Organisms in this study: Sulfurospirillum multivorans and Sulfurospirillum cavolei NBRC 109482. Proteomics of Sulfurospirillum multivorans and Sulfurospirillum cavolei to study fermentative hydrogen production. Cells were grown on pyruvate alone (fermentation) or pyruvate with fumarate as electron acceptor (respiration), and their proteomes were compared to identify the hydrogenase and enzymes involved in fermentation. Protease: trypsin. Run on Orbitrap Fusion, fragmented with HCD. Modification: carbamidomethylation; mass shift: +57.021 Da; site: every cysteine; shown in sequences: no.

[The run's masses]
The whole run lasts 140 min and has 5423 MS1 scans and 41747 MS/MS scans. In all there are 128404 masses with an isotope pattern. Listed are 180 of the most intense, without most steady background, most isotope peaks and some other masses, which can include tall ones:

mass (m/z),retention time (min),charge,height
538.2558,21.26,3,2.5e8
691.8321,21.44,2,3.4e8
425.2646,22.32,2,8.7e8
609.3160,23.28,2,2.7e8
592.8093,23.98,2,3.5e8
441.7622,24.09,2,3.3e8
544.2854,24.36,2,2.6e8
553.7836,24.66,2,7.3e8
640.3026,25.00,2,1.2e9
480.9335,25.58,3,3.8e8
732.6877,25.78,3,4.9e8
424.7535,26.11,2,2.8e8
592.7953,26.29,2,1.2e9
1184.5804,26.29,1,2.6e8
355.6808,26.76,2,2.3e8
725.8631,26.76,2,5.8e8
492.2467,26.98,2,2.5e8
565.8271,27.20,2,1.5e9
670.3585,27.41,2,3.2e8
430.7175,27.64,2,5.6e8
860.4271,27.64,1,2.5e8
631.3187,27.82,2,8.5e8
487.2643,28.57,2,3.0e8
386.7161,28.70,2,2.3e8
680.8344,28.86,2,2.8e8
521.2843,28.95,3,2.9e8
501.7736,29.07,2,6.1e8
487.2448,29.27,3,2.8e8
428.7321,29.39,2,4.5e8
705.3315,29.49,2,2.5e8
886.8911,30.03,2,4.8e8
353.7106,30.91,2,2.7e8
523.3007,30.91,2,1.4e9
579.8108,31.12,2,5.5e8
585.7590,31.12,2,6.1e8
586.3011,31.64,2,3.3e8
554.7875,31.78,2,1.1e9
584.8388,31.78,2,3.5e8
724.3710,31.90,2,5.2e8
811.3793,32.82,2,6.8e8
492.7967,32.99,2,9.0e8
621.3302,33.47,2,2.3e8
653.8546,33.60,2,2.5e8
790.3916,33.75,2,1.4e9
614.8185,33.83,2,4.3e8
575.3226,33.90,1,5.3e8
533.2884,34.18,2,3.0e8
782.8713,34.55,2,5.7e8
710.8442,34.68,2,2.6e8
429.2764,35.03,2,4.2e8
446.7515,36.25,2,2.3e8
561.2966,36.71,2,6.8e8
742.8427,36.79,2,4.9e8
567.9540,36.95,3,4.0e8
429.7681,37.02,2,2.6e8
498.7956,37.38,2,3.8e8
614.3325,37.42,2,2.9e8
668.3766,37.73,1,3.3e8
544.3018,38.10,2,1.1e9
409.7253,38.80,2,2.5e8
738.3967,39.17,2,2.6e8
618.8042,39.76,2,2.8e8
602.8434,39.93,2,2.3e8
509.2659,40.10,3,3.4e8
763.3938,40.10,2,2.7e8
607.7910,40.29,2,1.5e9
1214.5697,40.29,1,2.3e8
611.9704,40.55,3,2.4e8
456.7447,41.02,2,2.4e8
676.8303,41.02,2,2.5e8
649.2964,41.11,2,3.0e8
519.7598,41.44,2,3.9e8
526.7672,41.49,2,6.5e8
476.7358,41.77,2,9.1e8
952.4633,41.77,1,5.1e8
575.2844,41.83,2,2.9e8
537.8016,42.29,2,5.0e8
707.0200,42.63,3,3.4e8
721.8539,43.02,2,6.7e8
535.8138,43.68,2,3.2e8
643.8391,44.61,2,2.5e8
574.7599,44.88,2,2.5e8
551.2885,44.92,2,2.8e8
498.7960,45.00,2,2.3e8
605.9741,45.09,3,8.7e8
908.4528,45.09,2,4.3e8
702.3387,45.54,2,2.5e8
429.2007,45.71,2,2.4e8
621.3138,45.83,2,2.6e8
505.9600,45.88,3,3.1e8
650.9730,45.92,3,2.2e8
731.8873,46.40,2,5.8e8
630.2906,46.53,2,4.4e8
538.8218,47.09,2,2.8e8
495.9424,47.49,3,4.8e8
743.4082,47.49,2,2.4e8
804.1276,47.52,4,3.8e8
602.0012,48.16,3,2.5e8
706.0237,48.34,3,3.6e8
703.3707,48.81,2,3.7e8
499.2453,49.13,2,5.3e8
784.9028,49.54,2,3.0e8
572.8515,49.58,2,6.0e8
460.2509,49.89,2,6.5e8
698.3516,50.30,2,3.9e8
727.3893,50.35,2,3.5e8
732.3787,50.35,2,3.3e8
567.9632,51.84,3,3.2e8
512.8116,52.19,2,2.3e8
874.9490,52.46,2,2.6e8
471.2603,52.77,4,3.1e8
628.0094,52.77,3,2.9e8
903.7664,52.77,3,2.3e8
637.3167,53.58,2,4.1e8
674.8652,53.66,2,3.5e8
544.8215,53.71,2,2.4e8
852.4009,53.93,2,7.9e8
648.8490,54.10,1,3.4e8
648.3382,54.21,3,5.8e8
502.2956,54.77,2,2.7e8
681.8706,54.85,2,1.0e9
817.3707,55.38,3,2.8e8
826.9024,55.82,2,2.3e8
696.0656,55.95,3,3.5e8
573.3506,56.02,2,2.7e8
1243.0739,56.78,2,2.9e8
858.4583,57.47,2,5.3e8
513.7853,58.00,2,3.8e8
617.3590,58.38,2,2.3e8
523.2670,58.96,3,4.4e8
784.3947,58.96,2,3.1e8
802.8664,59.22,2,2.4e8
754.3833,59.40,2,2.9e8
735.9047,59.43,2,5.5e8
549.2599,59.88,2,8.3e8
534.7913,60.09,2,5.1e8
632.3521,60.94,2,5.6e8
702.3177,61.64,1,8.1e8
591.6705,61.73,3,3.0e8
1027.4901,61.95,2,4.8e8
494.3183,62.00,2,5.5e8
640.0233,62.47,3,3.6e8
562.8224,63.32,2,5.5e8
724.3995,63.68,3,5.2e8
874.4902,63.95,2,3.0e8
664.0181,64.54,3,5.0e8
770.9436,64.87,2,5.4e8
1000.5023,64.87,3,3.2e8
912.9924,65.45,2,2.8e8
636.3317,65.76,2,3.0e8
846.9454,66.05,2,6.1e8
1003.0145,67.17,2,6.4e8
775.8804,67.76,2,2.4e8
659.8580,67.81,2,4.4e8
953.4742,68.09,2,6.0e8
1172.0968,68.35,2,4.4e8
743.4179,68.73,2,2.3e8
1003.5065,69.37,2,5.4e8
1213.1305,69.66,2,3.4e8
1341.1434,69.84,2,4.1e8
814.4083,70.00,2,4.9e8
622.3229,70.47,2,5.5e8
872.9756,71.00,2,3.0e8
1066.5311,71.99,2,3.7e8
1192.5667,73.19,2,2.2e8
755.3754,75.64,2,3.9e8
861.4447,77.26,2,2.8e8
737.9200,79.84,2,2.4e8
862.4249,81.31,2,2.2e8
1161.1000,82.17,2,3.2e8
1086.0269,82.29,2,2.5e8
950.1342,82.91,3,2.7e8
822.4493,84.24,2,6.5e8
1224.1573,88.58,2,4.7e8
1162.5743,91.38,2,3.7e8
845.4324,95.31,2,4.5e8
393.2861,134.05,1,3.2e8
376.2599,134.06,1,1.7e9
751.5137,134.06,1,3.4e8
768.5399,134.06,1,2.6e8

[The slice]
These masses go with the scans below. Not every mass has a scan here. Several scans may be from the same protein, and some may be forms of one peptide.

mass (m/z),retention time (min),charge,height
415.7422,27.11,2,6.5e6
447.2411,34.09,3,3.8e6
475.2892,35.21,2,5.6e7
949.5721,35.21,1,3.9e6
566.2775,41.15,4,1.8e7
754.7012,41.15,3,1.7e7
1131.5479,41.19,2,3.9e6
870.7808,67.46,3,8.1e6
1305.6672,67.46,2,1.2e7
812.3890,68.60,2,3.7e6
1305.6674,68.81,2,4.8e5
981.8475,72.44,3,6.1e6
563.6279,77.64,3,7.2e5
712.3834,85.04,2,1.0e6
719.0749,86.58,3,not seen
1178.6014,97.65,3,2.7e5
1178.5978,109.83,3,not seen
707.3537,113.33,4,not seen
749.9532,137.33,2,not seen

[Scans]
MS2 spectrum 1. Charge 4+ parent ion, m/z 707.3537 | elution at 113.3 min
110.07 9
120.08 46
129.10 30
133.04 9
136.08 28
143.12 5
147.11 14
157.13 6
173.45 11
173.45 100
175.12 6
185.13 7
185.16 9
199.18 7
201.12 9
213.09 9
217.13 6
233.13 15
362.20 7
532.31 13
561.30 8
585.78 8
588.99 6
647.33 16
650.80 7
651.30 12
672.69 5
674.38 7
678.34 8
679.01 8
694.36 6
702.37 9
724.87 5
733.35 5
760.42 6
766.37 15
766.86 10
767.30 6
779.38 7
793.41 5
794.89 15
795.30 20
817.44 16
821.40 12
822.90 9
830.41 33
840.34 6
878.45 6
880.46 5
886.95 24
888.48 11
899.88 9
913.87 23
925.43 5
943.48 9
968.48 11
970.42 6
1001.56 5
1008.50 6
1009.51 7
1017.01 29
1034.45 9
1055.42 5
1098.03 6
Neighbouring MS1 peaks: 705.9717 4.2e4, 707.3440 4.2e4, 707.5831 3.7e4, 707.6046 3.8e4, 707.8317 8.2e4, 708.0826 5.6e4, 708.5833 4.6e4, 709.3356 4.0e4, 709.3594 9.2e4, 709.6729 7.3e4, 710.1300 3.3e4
Sequences that fit: unassigned

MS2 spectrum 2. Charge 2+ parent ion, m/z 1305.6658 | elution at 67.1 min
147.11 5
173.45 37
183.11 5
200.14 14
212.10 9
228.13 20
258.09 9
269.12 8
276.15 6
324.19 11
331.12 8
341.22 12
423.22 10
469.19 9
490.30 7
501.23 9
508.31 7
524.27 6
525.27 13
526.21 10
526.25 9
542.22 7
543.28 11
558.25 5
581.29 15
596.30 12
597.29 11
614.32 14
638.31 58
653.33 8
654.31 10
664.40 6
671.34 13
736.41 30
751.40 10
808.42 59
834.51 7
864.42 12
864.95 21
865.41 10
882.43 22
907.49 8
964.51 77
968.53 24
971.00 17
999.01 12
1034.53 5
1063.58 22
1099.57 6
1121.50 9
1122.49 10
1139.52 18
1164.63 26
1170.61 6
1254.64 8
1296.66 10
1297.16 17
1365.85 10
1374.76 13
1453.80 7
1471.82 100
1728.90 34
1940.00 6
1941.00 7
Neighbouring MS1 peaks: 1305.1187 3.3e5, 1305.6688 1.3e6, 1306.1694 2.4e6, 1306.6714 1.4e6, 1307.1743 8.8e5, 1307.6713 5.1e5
Sequences that fit:
1. QVISDAGPNPCPPLTVGVGIGGTFEK: 99%
Peak labels:
mz,ion
147.11,y1+
276.15,y2+
423.22,y3+
524.27,y4+
581.29,y5+
638.31,y6+
751.40,y7+
808.42,y8+
907.49,y9+
964.51,y10+
1063.58,y11+
1164.63,y12+
1374.76,y14+
1471.82,y15+
736.41,y15++
1728.90,y17+
864.95,y17++
1940.00,y19+
999.01,y20++
1034.53,y21++
228.13,b2+
341.22,b3+
543.28,b5+
614.32,b6+
671.34,b7+
882.43,b9+
1139.52,b11+
1453.80,y15-H2O+
324.19,b3-NH3+
525.27,b5-H2O+
526.25,b5-NH3+
596.30,b6-H2O+
597.29,b6-NH3+
653.33,b7-H2O+
654.31,b7-NH3+
864.42,b9-H2O+
865.41,b9-NH3+
1121.50,b11-H2O+
1122.49,b11-NH3+
200.14,a2+
1296.66,precursor-H2O++
1297.16,precursor-NH3++
212.10,internal-PN
258.09,internal-PC
269.12,internal-GPN
331.12,internal-SDAG
469.19,internal-PNPC
508.31,internal-PPLTV
1941.00,y19+ isotope

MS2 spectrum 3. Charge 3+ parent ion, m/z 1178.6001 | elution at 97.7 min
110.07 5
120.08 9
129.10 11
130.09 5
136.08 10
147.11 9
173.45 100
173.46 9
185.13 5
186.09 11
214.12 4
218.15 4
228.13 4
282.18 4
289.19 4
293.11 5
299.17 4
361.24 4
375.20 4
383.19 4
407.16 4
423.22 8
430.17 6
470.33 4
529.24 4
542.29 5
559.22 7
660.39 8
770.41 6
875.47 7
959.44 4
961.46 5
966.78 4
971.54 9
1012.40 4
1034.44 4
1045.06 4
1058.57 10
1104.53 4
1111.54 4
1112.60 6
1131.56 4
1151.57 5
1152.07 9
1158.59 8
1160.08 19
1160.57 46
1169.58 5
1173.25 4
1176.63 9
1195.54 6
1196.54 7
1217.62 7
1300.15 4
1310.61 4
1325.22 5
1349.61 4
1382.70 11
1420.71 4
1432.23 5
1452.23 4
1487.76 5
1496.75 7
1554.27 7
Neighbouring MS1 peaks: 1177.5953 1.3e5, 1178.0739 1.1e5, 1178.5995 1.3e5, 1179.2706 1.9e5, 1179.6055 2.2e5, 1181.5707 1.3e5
Sequences that fit:
1. ANLKDEVGYNLPAIIHFDLVEGDSLDIEYAAK with an M+1 precursor: 25%
2. ANLKDEVGYN[Deamidated]LPAIIHFDLVEGDSLDIEYAAK: 15%
Peak labels, taking the likeliest candidate:
mz,ion
147.11,y1+
218.15,y2+
289.19,y3+
1310.61,y12+
961.46,y17++
1158.59,y21++
186.09,b2+
299.17,b3+
542.29,b5+
770.41,b7+
1104.53,b10+
1217.62,b11+
129.10,y1-H2O+
130.09,y1-NH3+
282.18,internal-LPA
110.07,H immonium
120.08,F immonium
136.08,Y immonium

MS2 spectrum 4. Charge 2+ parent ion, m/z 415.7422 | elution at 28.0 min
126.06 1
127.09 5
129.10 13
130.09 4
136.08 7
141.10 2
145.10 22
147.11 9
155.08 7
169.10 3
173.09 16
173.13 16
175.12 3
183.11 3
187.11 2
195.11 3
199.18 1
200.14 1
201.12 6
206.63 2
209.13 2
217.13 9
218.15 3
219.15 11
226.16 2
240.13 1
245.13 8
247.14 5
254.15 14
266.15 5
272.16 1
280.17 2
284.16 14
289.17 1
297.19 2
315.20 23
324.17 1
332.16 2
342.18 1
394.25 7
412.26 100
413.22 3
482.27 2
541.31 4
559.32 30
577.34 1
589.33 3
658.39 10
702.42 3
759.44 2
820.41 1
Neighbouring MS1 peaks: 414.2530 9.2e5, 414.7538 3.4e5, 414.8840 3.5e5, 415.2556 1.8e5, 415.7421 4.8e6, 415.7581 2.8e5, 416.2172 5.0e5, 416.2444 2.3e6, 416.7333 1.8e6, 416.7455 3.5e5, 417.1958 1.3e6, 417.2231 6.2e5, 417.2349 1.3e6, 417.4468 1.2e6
Sequences that fit:
1. ATVFPPAK: 99%
Peak labels:
mz,ion
147.11,y1+
218.15,y2+
315.20,y3+
412.26,y4+
206.63,y4++
559.32,y5+
280.17,y5++
658.39,y6+
759.44,y7+
173.09,b2+
272.16,b3+
129.10,y1-H2O+
130.09,y1-NH3+
200.14,y2-H2O+
201.12,y2-NH3+
297.19,y3-H2O+
394.25,y4-H2O+
155.08,b2-H2O+
254.15,b3-H2O+
145.10,a2+
141.10,internal-PA-CO
169.10,internal-PA
195.11,internal-PP
217.13,internal-FP-CO
219.15,internal-VF-CO
245.13,internal-FP
247.14,internal-VF
266.15,internal-PPA
342.18,internal-FPP
413.22,internal-FPPA

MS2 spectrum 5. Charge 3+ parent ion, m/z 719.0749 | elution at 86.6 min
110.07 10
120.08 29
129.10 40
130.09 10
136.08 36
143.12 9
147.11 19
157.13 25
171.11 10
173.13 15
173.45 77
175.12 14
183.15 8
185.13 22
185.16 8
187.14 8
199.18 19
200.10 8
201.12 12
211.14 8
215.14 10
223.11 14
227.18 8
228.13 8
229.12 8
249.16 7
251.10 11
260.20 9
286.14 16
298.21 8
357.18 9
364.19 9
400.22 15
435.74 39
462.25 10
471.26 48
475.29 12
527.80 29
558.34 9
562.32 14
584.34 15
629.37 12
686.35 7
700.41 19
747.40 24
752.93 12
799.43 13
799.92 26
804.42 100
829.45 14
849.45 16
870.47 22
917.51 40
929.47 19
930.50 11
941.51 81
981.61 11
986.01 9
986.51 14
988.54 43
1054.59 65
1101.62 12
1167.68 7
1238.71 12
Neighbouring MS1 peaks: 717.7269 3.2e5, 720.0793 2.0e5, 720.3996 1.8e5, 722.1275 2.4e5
Sequences that fit:
1. DREIATIAALIALGNASSQLK: 99%
Peak labels:
mz,ion
147.11,y1+
260.20,y2+
475.29,y4+
562.32,y5+
747.40,y7+
804.42,y8+
917.51,y9+
988.54,y10+
1101.62,y11+
686.35,b6+
799.43,b7+
400.22,b7++
870.47,b8+
435.74,b8++
941.51,b9+
471.26,b9++
1054.59,b10+
527.80,b10++
1167.68,b11+
584.34,b11++
1238.71,b12+
129.10,y1-H2O+
130.09,y1-NH3+
462.25,b9-H2O++
752.93,b15-H2O++
143.12,internal-LG-CO
157.13,internal-IA-CO
171.11,internal-LG
185.13,internal-IA
187.14,internal-TI-CO
199.18,internal-LI-CO
215.14,internal-TI
227.18,internal-LI
298.21,internal-ALI

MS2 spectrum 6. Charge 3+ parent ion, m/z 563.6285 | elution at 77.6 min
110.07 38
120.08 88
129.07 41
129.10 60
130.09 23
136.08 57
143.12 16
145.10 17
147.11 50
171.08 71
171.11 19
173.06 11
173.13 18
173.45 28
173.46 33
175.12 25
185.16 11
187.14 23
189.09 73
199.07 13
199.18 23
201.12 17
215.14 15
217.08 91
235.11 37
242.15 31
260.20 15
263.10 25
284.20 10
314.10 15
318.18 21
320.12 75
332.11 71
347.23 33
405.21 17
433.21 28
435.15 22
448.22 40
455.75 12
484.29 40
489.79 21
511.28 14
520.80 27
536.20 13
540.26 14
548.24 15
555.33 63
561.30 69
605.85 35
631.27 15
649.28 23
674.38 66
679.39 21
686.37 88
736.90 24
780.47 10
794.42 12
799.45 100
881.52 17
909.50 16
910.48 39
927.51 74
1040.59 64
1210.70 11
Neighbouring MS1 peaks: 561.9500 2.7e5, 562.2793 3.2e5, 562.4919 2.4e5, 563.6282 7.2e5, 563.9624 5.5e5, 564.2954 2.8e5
Sequences that fit:
1. TDDFGLLQLMAHSIK: 99%
Peak labels:
mz,ion
147.11,y1+
260.20,y2+
347.23,y3+
484.29,y4+
555.33,y5+
686.37,y6+
799.45,y7+
927.51,y8+
1040.59,y9+
520.80,y9++
1210.70,y11+
605.85,y11++
679.39,y12++
736.90,y13++
794.42,y14++
217.08,b2+
332.11,b3+
536.20,b5+
649.28,b6+
129.10,y1-H2O+
130.09,y1-NH3+
909.50,y8-H2O+
910.48,y8-NH3+
455.75,y8-NH3++
199.07,b2-H2O+
314.10,b3-H2O+
631.27,b6-H2O+
189.09,a2+
143.12,internal-GL-CO
171.11,internal-GL
173.13,internal-SI-CO
201.12,internal-SI
235.11,internal-DF-CO
242.15,internal-LQ
263.10,internal-DF
284.20,internal-GLL
318.18,internal-FGL
320.12,internal-DFG
433.21,internal-DFGL
435.15,internal-DDFG
110.07,H immonium
120.08,F immonium

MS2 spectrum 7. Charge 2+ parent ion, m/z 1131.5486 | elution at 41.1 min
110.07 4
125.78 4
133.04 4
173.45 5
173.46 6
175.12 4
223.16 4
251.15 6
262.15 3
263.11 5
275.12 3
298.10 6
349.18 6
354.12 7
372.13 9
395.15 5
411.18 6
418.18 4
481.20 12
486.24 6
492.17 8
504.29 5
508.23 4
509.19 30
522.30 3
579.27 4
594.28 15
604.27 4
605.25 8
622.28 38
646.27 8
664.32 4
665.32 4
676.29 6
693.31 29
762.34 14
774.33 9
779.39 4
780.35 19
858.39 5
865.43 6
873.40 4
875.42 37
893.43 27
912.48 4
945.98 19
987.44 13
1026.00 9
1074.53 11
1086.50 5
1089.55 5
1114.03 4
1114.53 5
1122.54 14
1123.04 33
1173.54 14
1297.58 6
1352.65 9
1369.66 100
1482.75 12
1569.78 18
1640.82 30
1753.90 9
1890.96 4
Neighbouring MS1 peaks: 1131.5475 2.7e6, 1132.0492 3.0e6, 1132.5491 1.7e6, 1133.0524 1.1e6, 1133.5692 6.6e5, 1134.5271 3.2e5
Sequences that fit:
1. NPCHIASLPVSVNVQCHSSR: 99%
Peak labels:
mz,ion
175.12,y1+
262.15,y2+
349.18,y3+
486.24,y4+
646.27,y5+
774.33,y6+
873.40,y7+
987.44,y8+
1086.50,y9+
1173.54,y10+
1369.66,y12+
1482.75,y13+
1569.78,y14+
1640.82,y15+
1753.90,y16+
1890.96,y17+
945.98,y17++
1026.00,y18++
1074.53,y19++
372.13,b3+
509.19,b4+
622.28,b5+
693.31,b6+
780.35,b7+
893.43,b8+
1089.55,b10+
1352.65,y12-NH3+
354.12,b3-H2O+
492.17,b4-NH3+
604.27,b5-H2O+
605.25,b5-NH3+
676.29,b6-NH3+
762.34,b7-H2O+
875.42,b8-H2O+
481.20,a4+
594.28,a5+
665.32,a6+
865.43,a8+
1122.54,precursor-H2O++
1123.04,precursor-NH3++
223.16,internal-HI-CO
251.15,internal-HI
298.10,internal-CH
395.15,internal-PCH
411.18,internal-CHI
508.23,internal-PCHI
579.27,internal-PCHIA
110.07,H immonium
133.04,C(cam) immonium

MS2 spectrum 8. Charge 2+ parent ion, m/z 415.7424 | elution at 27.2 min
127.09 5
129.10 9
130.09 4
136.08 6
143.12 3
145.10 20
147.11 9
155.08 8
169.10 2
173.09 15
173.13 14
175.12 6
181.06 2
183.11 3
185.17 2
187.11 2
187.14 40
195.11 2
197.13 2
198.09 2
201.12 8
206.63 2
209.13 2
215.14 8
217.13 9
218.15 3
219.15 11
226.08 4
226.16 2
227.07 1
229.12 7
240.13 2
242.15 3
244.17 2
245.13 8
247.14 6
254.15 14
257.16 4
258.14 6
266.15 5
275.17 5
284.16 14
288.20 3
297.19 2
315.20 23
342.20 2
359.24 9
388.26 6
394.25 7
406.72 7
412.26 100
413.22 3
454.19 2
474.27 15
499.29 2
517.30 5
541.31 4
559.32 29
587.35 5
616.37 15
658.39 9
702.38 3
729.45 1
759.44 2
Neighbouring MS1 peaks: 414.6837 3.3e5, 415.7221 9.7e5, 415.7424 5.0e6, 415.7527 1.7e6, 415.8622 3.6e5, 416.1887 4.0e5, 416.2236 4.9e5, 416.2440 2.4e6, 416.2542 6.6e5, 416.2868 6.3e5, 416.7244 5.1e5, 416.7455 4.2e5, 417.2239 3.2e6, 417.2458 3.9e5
The same precursor as scan 4. Recurring here: scan 4's y1+, y2+, y3+, y4+, y4++, y5+, y6+ and y7+.
Sequences that fit:
1. ATVFPPAK: 99%
Peak labels:
mz,ion
147.11,y1+
218.15,y2+
315.20,y3+
412.26,y4+
206.63,y4++
559.32,y5+
658.39,y6+
759.44,y7+
173.09,b2+
129.10,y1-H2O+
130.09,y1-NH3+
201.12,y2-NH3+
297.19,y3-H2O+
394.25,y4-H2O+
155.08,b2-H2O+
254.15,b3-H2O+
145.10,a2+
244.17,a3+
169.10,internal-PA
195.11,internal-PP
217.13,internal-FP-CO
219.15,internal-VF-CO
245.13,internal-FP
247.14,internal-VF
266.15,internal-PPA
413.22,internal-FPPA

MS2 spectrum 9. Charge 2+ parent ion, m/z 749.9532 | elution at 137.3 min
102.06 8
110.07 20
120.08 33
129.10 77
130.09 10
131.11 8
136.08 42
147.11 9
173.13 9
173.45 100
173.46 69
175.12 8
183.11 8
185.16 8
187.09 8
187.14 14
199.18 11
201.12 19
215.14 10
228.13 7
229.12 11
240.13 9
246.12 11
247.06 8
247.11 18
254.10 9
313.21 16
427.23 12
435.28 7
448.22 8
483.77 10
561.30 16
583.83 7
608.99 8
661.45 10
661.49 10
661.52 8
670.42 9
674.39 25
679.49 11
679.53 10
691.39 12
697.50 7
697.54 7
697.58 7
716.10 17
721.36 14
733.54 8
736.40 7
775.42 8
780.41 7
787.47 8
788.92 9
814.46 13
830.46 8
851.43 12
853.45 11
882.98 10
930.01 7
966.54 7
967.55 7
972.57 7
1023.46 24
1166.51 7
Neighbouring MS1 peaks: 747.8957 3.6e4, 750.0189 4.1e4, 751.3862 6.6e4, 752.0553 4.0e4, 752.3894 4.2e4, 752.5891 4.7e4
Sequences that fit: unknown

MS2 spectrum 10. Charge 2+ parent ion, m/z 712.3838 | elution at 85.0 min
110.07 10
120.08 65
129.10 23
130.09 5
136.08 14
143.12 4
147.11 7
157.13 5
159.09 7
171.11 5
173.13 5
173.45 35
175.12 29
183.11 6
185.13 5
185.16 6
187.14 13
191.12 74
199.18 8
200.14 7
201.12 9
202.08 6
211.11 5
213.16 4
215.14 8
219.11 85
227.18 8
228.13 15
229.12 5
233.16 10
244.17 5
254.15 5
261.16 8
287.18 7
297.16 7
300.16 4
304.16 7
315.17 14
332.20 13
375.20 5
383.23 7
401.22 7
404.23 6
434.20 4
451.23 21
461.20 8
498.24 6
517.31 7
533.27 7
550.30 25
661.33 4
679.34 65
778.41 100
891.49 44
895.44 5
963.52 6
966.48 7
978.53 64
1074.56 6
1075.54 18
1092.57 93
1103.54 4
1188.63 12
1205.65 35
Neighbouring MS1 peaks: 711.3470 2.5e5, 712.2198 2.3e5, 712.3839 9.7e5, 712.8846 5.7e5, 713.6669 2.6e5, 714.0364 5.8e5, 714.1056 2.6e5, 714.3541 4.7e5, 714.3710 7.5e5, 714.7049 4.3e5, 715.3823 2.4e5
Sequences that fit:
1. AFLNSLVEVFER: 99%
Peak labels:
mz,ion
175.12,y1+
304.16,y2+
451.23,y3+
550.30,y4+
679.34,y5+
778.41,y6+
891.49,y7+
978.53,y8+
1092.57,y9+
1205.65,y10+
219.11,b2+
332.20,b3+
533.27,b5+
434.20,y3-NH3+
661.33,y5-H2O+
1074.56,y9-H2O+
1075.54,y9-NH3+
1188.63,y10-NH3+
191.12,a2+
173.13,internal-SL-CO
183.11,internal-SL-H2O
185.16,internal-LV-CO
200.14,internal-LN-CO
201.12,internal-SL
202.08,internal-NS
211.11,internal-VE-H2O
213.16,internal-LV
228.13,internal-LN
229.12,internal-VE
233.16,internal-FL-CO
261.16,internal-FL
297.16,internal-LNS-H2O
315.17,internal-LNS
375.20,internal-FLN
120.08,F immonium

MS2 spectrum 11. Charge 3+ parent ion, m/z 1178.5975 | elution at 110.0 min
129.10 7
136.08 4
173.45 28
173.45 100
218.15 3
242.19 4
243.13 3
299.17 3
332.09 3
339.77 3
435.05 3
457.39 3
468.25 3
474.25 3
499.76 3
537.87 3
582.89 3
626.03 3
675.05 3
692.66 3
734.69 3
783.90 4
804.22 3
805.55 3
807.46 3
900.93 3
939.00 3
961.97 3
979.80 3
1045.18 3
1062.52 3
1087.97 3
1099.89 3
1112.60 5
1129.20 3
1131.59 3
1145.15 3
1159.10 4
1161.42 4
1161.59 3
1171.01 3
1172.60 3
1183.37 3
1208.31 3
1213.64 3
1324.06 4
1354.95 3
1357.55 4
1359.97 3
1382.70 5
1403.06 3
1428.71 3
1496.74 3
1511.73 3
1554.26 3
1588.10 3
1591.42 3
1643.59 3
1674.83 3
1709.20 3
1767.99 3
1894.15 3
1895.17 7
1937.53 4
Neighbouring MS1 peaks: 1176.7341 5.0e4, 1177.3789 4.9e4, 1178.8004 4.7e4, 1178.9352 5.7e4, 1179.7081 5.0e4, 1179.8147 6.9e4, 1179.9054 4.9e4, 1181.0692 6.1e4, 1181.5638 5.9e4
Sequences that fit: unassigned

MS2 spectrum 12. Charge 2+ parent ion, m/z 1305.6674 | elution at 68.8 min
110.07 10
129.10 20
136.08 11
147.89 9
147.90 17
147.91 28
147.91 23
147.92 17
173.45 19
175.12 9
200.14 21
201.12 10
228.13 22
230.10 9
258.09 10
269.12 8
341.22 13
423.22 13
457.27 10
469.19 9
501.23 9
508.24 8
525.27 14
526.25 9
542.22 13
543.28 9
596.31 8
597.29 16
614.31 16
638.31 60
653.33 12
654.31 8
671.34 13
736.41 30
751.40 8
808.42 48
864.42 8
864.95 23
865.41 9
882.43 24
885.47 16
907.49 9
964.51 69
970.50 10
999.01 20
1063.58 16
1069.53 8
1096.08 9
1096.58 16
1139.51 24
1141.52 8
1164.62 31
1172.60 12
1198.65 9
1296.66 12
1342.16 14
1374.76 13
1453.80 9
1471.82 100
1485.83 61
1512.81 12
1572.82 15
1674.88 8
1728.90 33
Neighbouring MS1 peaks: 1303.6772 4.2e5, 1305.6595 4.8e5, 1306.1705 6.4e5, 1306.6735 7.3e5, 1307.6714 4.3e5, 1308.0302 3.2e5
Same precursor as scan 2, but 2 min later. Recurring here: that scan's y11+, y12+, y14+, y15+, y15++, y17+, y17++ and y20++.
Sequences that fit:
1. QVISDAGPNPCPPLTVGVGIGGTFEK: 99%
Peak labels:
mz,ion
423.22,y3+
638.31,y6+
751.40,y7+
808.42,y8+
907.49,y9+
964.51,y10+
1063.58,y11+
1164.62,y12+
1374.76,y14+
1471.82,y15+
736.41,y15++
1728.90,y17+
864.95,y17++
970.50,y19++
999.01,y20++
228.13,b2+
341.22,b3+
543.28,b5+
614.31,b6+
671.34,b7+
882.43,b9+
1139.51,b11+
129.10,y1-H2O+
1453.80,y15-H2O+
525.27,b5-H2O+
526.25,b5-NH3+
596.31,b6-H2O+
597.29,b6-NH3+
653.33,b7-H2O+
654.31,b7-NH3+
864.42,b9-H2O+
865.41,b9-NH3+
200.14,a2+
1296.66,precursor-H2O++
201.12,internal-IS
230.10,internal-PC-CO
258.09,internal-PC
269.12,internal-GPN
469.19,internal-PNPC

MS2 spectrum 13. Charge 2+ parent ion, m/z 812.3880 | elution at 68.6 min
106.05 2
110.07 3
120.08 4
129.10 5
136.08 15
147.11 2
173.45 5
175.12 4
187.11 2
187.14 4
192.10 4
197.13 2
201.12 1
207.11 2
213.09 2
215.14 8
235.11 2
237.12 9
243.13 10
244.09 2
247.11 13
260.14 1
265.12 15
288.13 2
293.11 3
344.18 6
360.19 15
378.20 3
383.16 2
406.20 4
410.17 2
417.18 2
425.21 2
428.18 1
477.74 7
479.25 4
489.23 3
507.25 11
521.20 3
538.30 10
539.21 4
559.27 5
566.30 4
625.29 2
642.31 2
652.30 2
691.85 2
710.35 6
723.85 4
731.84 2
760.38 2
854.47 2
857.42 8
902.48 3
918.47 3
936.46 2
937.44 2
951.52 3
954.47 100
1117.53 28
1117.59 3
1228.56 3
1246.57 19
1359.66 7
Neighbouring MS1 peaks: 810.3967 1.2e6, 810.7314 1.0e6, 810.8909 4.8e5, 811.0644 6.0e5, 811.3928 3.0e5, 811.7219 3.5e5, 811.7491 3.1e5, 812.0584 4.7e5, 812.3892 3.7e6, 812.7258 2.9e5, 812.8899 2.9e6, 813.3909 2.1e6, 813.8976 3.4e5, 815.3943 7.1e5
Sequences that fit:
1. YTIEYPFGDIYSR: 99%
Peak labels:
mz,ion
175.12,y1+
425.21,y3+
538.30,y4+
710.35,y6+
857.42,y7+
954.47,y8+
477.74,y8++
1117.53,y9+
559.27,y9++
1246.57,y10+
1359.66,y11+
265.12,b2+
378.20,b3+
507.25,b4+
936.46,y8-H2O+
937.44,y8-NH3+
1228.56,y10-H2O+
247.11,b2-H2O+
360.19,b3-H2O+
489.23,b4-H2O+
652.30,b5-H2O+
237.12,a2+
479.25,a4+
187.14,internal-TI-CO
197.13,internal-TI-H2O
215.14,internal-TI
243.13,internal-IE
293.11,internal-EY
344.18,internal-TIE
406.20,internal-IEY
417.18,internal-PFGD
120.08,F immonium
136.08,Y immonium

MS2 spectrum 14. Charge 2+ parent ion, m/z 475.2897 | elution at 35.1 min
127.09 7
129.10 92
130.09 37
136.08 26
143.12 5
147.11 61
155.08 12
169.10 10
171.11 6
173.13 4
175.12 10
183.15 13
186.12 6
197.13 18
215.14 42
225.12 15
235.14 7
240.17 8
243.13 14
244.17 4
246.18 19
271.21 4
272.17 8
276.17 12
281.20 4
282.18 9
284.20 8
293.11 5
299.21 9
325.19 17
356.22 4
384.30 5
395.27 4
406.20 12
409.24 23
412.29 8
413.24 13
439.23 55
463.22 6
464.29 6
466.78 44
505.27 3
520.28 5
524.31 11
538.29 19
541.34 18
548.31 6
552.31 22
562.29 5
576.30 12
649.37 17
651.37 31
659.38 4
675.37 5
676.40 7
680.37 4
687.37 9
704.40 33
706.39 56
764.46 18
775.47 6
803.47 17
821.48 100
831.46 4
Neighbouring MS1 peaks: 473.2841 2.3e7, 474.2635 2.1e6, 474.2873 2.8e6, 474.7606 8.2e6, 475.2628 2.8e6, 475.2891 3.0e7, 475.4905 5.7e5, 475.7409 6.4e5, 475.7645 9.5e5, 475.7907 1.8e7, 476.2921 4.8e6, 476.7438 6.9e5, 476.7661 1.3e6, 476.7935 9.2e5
Sequences that fit:
1. KGIIEYVK: 99%
Peak labels:
mz,ion
147.11,y1+
246.18,y2+
409.24,y3+
538.29,y4+
651.37,y5+
764.46,y6+
821.48,y7+
186.12,b2+
299.21,b3+
412.29,b4+
541.34,b5+
704.40,b6+
803.47,b7+
129.10,y1-H2O+
130.09,y1-NH3+
520.28,y4-H2O+
169.10,b2-NH3+
281.20,b3-H2O+
282.18,b3-NH3+
395.27,b4-NH3+
524.31,b5-NH3+
687.37,b6-NH3+
271.21,a3+
384.30,a4+
676.40,a6+
775.47,a7+
466.78,precursor-NH3++
143.12,internal-GI-CO
171.11,internal-GI
215.14,internal-IE-CO
225.12,internal-IE-H2O
243.13,internal-IE
284.20,internal-GII
293.11,internal-EY
356.22,internal-IIE
406.20,internal-IEY
413.24,internal-GIIE
505.27,internal-IEYV
136.08,Y immonium

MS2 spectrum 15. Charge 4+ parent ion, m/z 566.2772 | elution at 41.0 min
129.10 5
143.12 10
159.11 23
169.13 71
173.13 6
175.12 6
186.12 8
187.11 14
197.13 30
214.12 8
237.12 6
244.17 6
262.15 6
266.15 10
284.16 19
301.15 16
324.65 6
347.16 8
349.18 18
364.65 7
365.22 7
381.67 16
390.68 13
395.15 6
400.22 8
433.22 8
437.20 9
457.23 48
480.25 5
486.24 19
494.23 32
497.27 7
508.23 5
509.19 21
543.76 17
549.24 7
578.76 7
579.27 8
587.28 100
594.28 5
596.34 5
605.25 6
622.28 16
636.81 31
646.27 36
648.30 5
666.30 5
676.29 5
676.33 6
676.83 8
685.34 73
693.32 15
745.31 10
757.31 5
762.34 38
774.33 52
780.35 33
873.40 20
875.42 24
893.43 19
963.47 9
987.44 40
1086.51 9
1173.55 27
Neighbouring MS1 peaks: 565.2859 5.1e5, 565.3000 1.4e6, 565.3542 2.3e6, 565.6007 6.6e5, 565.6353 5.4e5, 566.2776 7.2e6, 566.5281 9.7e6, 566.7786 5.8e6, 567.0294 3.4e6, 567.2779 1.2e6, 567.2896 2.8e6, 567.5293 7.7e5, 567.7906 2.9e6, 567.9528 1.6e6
The same neutral mass as scan 7, in a different charge state and at about the same time. The peaks in common include that scan's y3+, y4+, y5+, y6+, y7+, y8+, y9+ and y10+.
Sequences that fit:
1. NPCHIASLPVSVNVQCHSSR: 99%
Peak labels:
mz,ion
175.12,y1+
262.15,y2+
349.18,y3+
486.24,y4+
646.27,y5+
774.33,y6+
873.40,y7+
437.20,y7++
987.44,y8+
494.23,y8++
1086.51,y9+
543.76,y9++
1173.55,y10+
587.28,y10++
636.81,y11++
685.34,y12++
457.23,y12+++
509.19,b4+
622.28,b5+
693.32,b6+
347.16,b6++
780.35,b7+
390.68,b7++
893.43,b8+
757.31,y6-NH3+
578.76,y10-NH3++
676.33,y12-H2O++
676.83,y12-NH3++
605.25,b5-NH3+
676.29,b6-NH3+
762.34,b7-H2O+
381.67,b7-H2O++
875.42,b8-H2O+
594.28,a5+
159.11,internal-VS-CO
169.13,internal-PV-CO
186.12,internal-VN-CO
187.11,internal-VS
197.13,internal-PV
214.12,internal-VN
266.15,internal-PVS-H2O
284.16,internal-PVS
301.15,internal-SVN
395.15,internal-PCH
400.22,internal-VSVN
497.27,internal-PVSVN
508.23,internal-PCHI
579.27,internal-PCHIA
596.34,internal-PVSVNV
666.30,internal-PCHIAS

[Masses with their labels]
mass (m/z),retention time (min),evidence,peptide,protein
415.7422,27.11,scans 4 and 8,ATVFPPAK,"Fumarate hydratase class I / tartrate dehydratase, alpha subunit (A0AA86ANP5)"
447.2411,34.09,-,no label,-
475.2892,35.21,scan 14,KGIIEYVK,"Fumarate hydratase class I / tartrate dehydratase, alpha subunit (A0AA86ANP5)"
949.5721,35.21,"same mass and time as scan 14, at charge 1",KGIIEYVK,"Fumarate hydratase class I / tartrate dehydratase, alpha subunit (A0AA86ANP5)"
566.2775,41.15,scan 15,NPCHIASLPVSVNVQCHSSR,"Fumarate hydratase class I / tartrate dehydratase, alpha subunit (A0AA86ANP5)"
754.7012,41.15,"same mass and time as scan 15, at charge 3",NPCHIASLPVSVNVQCHSSR,"Fumarate hydratase class I / tartrate dehydratase, alpha subunit (A0AA86ANP5)"
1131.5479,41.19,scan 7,NPCHIASLPVSVNVQCHSSR,"Fumarate hydratase class I / tartrate dehydratase, alpha subunit (A0AA86ANP5)"
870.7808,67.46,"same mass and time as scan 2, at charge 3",QVISDAGPNPCPPLTVGVGIGGTFEK,"Fumarate hydratase class I / tartrate dehydratase, alpha subunit (A0AA86ANP5)"
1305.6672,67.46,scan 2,QVISDAGPNPCPPLTVGVGIGGTFEK,"Fumarate hydratase class I / tartrate dehydratase, alpha subunit (A0AA86ANP5)"
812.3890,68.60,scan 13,YTIEYPFGDIYSR,4-carboxymuconolactone decarboxylase (A0AA86AL85)
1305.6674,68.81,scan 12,QVISDAGPNPCPPLTVGVGIGGTFEK,"Fumarate hydratase class I / tartrate dehydratase, alpha subunit (A0AA86ANP5)"
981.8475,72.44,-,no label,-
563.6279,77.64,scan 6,TDDFGLLQLMAHSIK,Kinase (A0AA86AN24)
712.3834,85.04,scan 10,AFLNSLVEVFER,Kinase (A0AA86AN24)
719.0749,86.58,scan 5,DREIATIAALIALGNASSQLK,4-carboxymuconolactone decarboxylase (A0AA86AL85)
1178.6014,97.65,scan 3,ANLKDEVGYNLPAIIHFDLVEGDSLDIEYAAK with an M+1 precursor (only a guess),"Fumarate hydratase class I / tartrate dehydratase, alpha subunit (A0AA86ANP5), if the peptide is right"
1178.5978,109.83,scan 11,no label,-
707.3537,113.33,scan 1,no label,-
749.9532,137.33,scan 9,no label,-

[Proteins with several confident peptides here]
- Scans 2, 4, 7, 8, 12, 14 and 15: 4 peptides of Fumarate hydratase class I / tartrate dehydratase, alpha subunit (SMUL_1680, A0AA86ANP5). These scans cover residues 158-165, 168-201 and 258-277 of its 283 residues. Scan 3 may belong here too.
- Scans 5 and 13: 2 peptides of 4-carboxymuconolactone decarboxylase (SMUL_1023, A0AA86AL85). These scans cover residues 38-50 and 57-77 of its 128 residues.
- Scans 6 and 10: 2 peptides of Kinase (SMUL_1198, A0AA86AN24). These scans cover residues 80-94 and 372-383 of its 387 residues.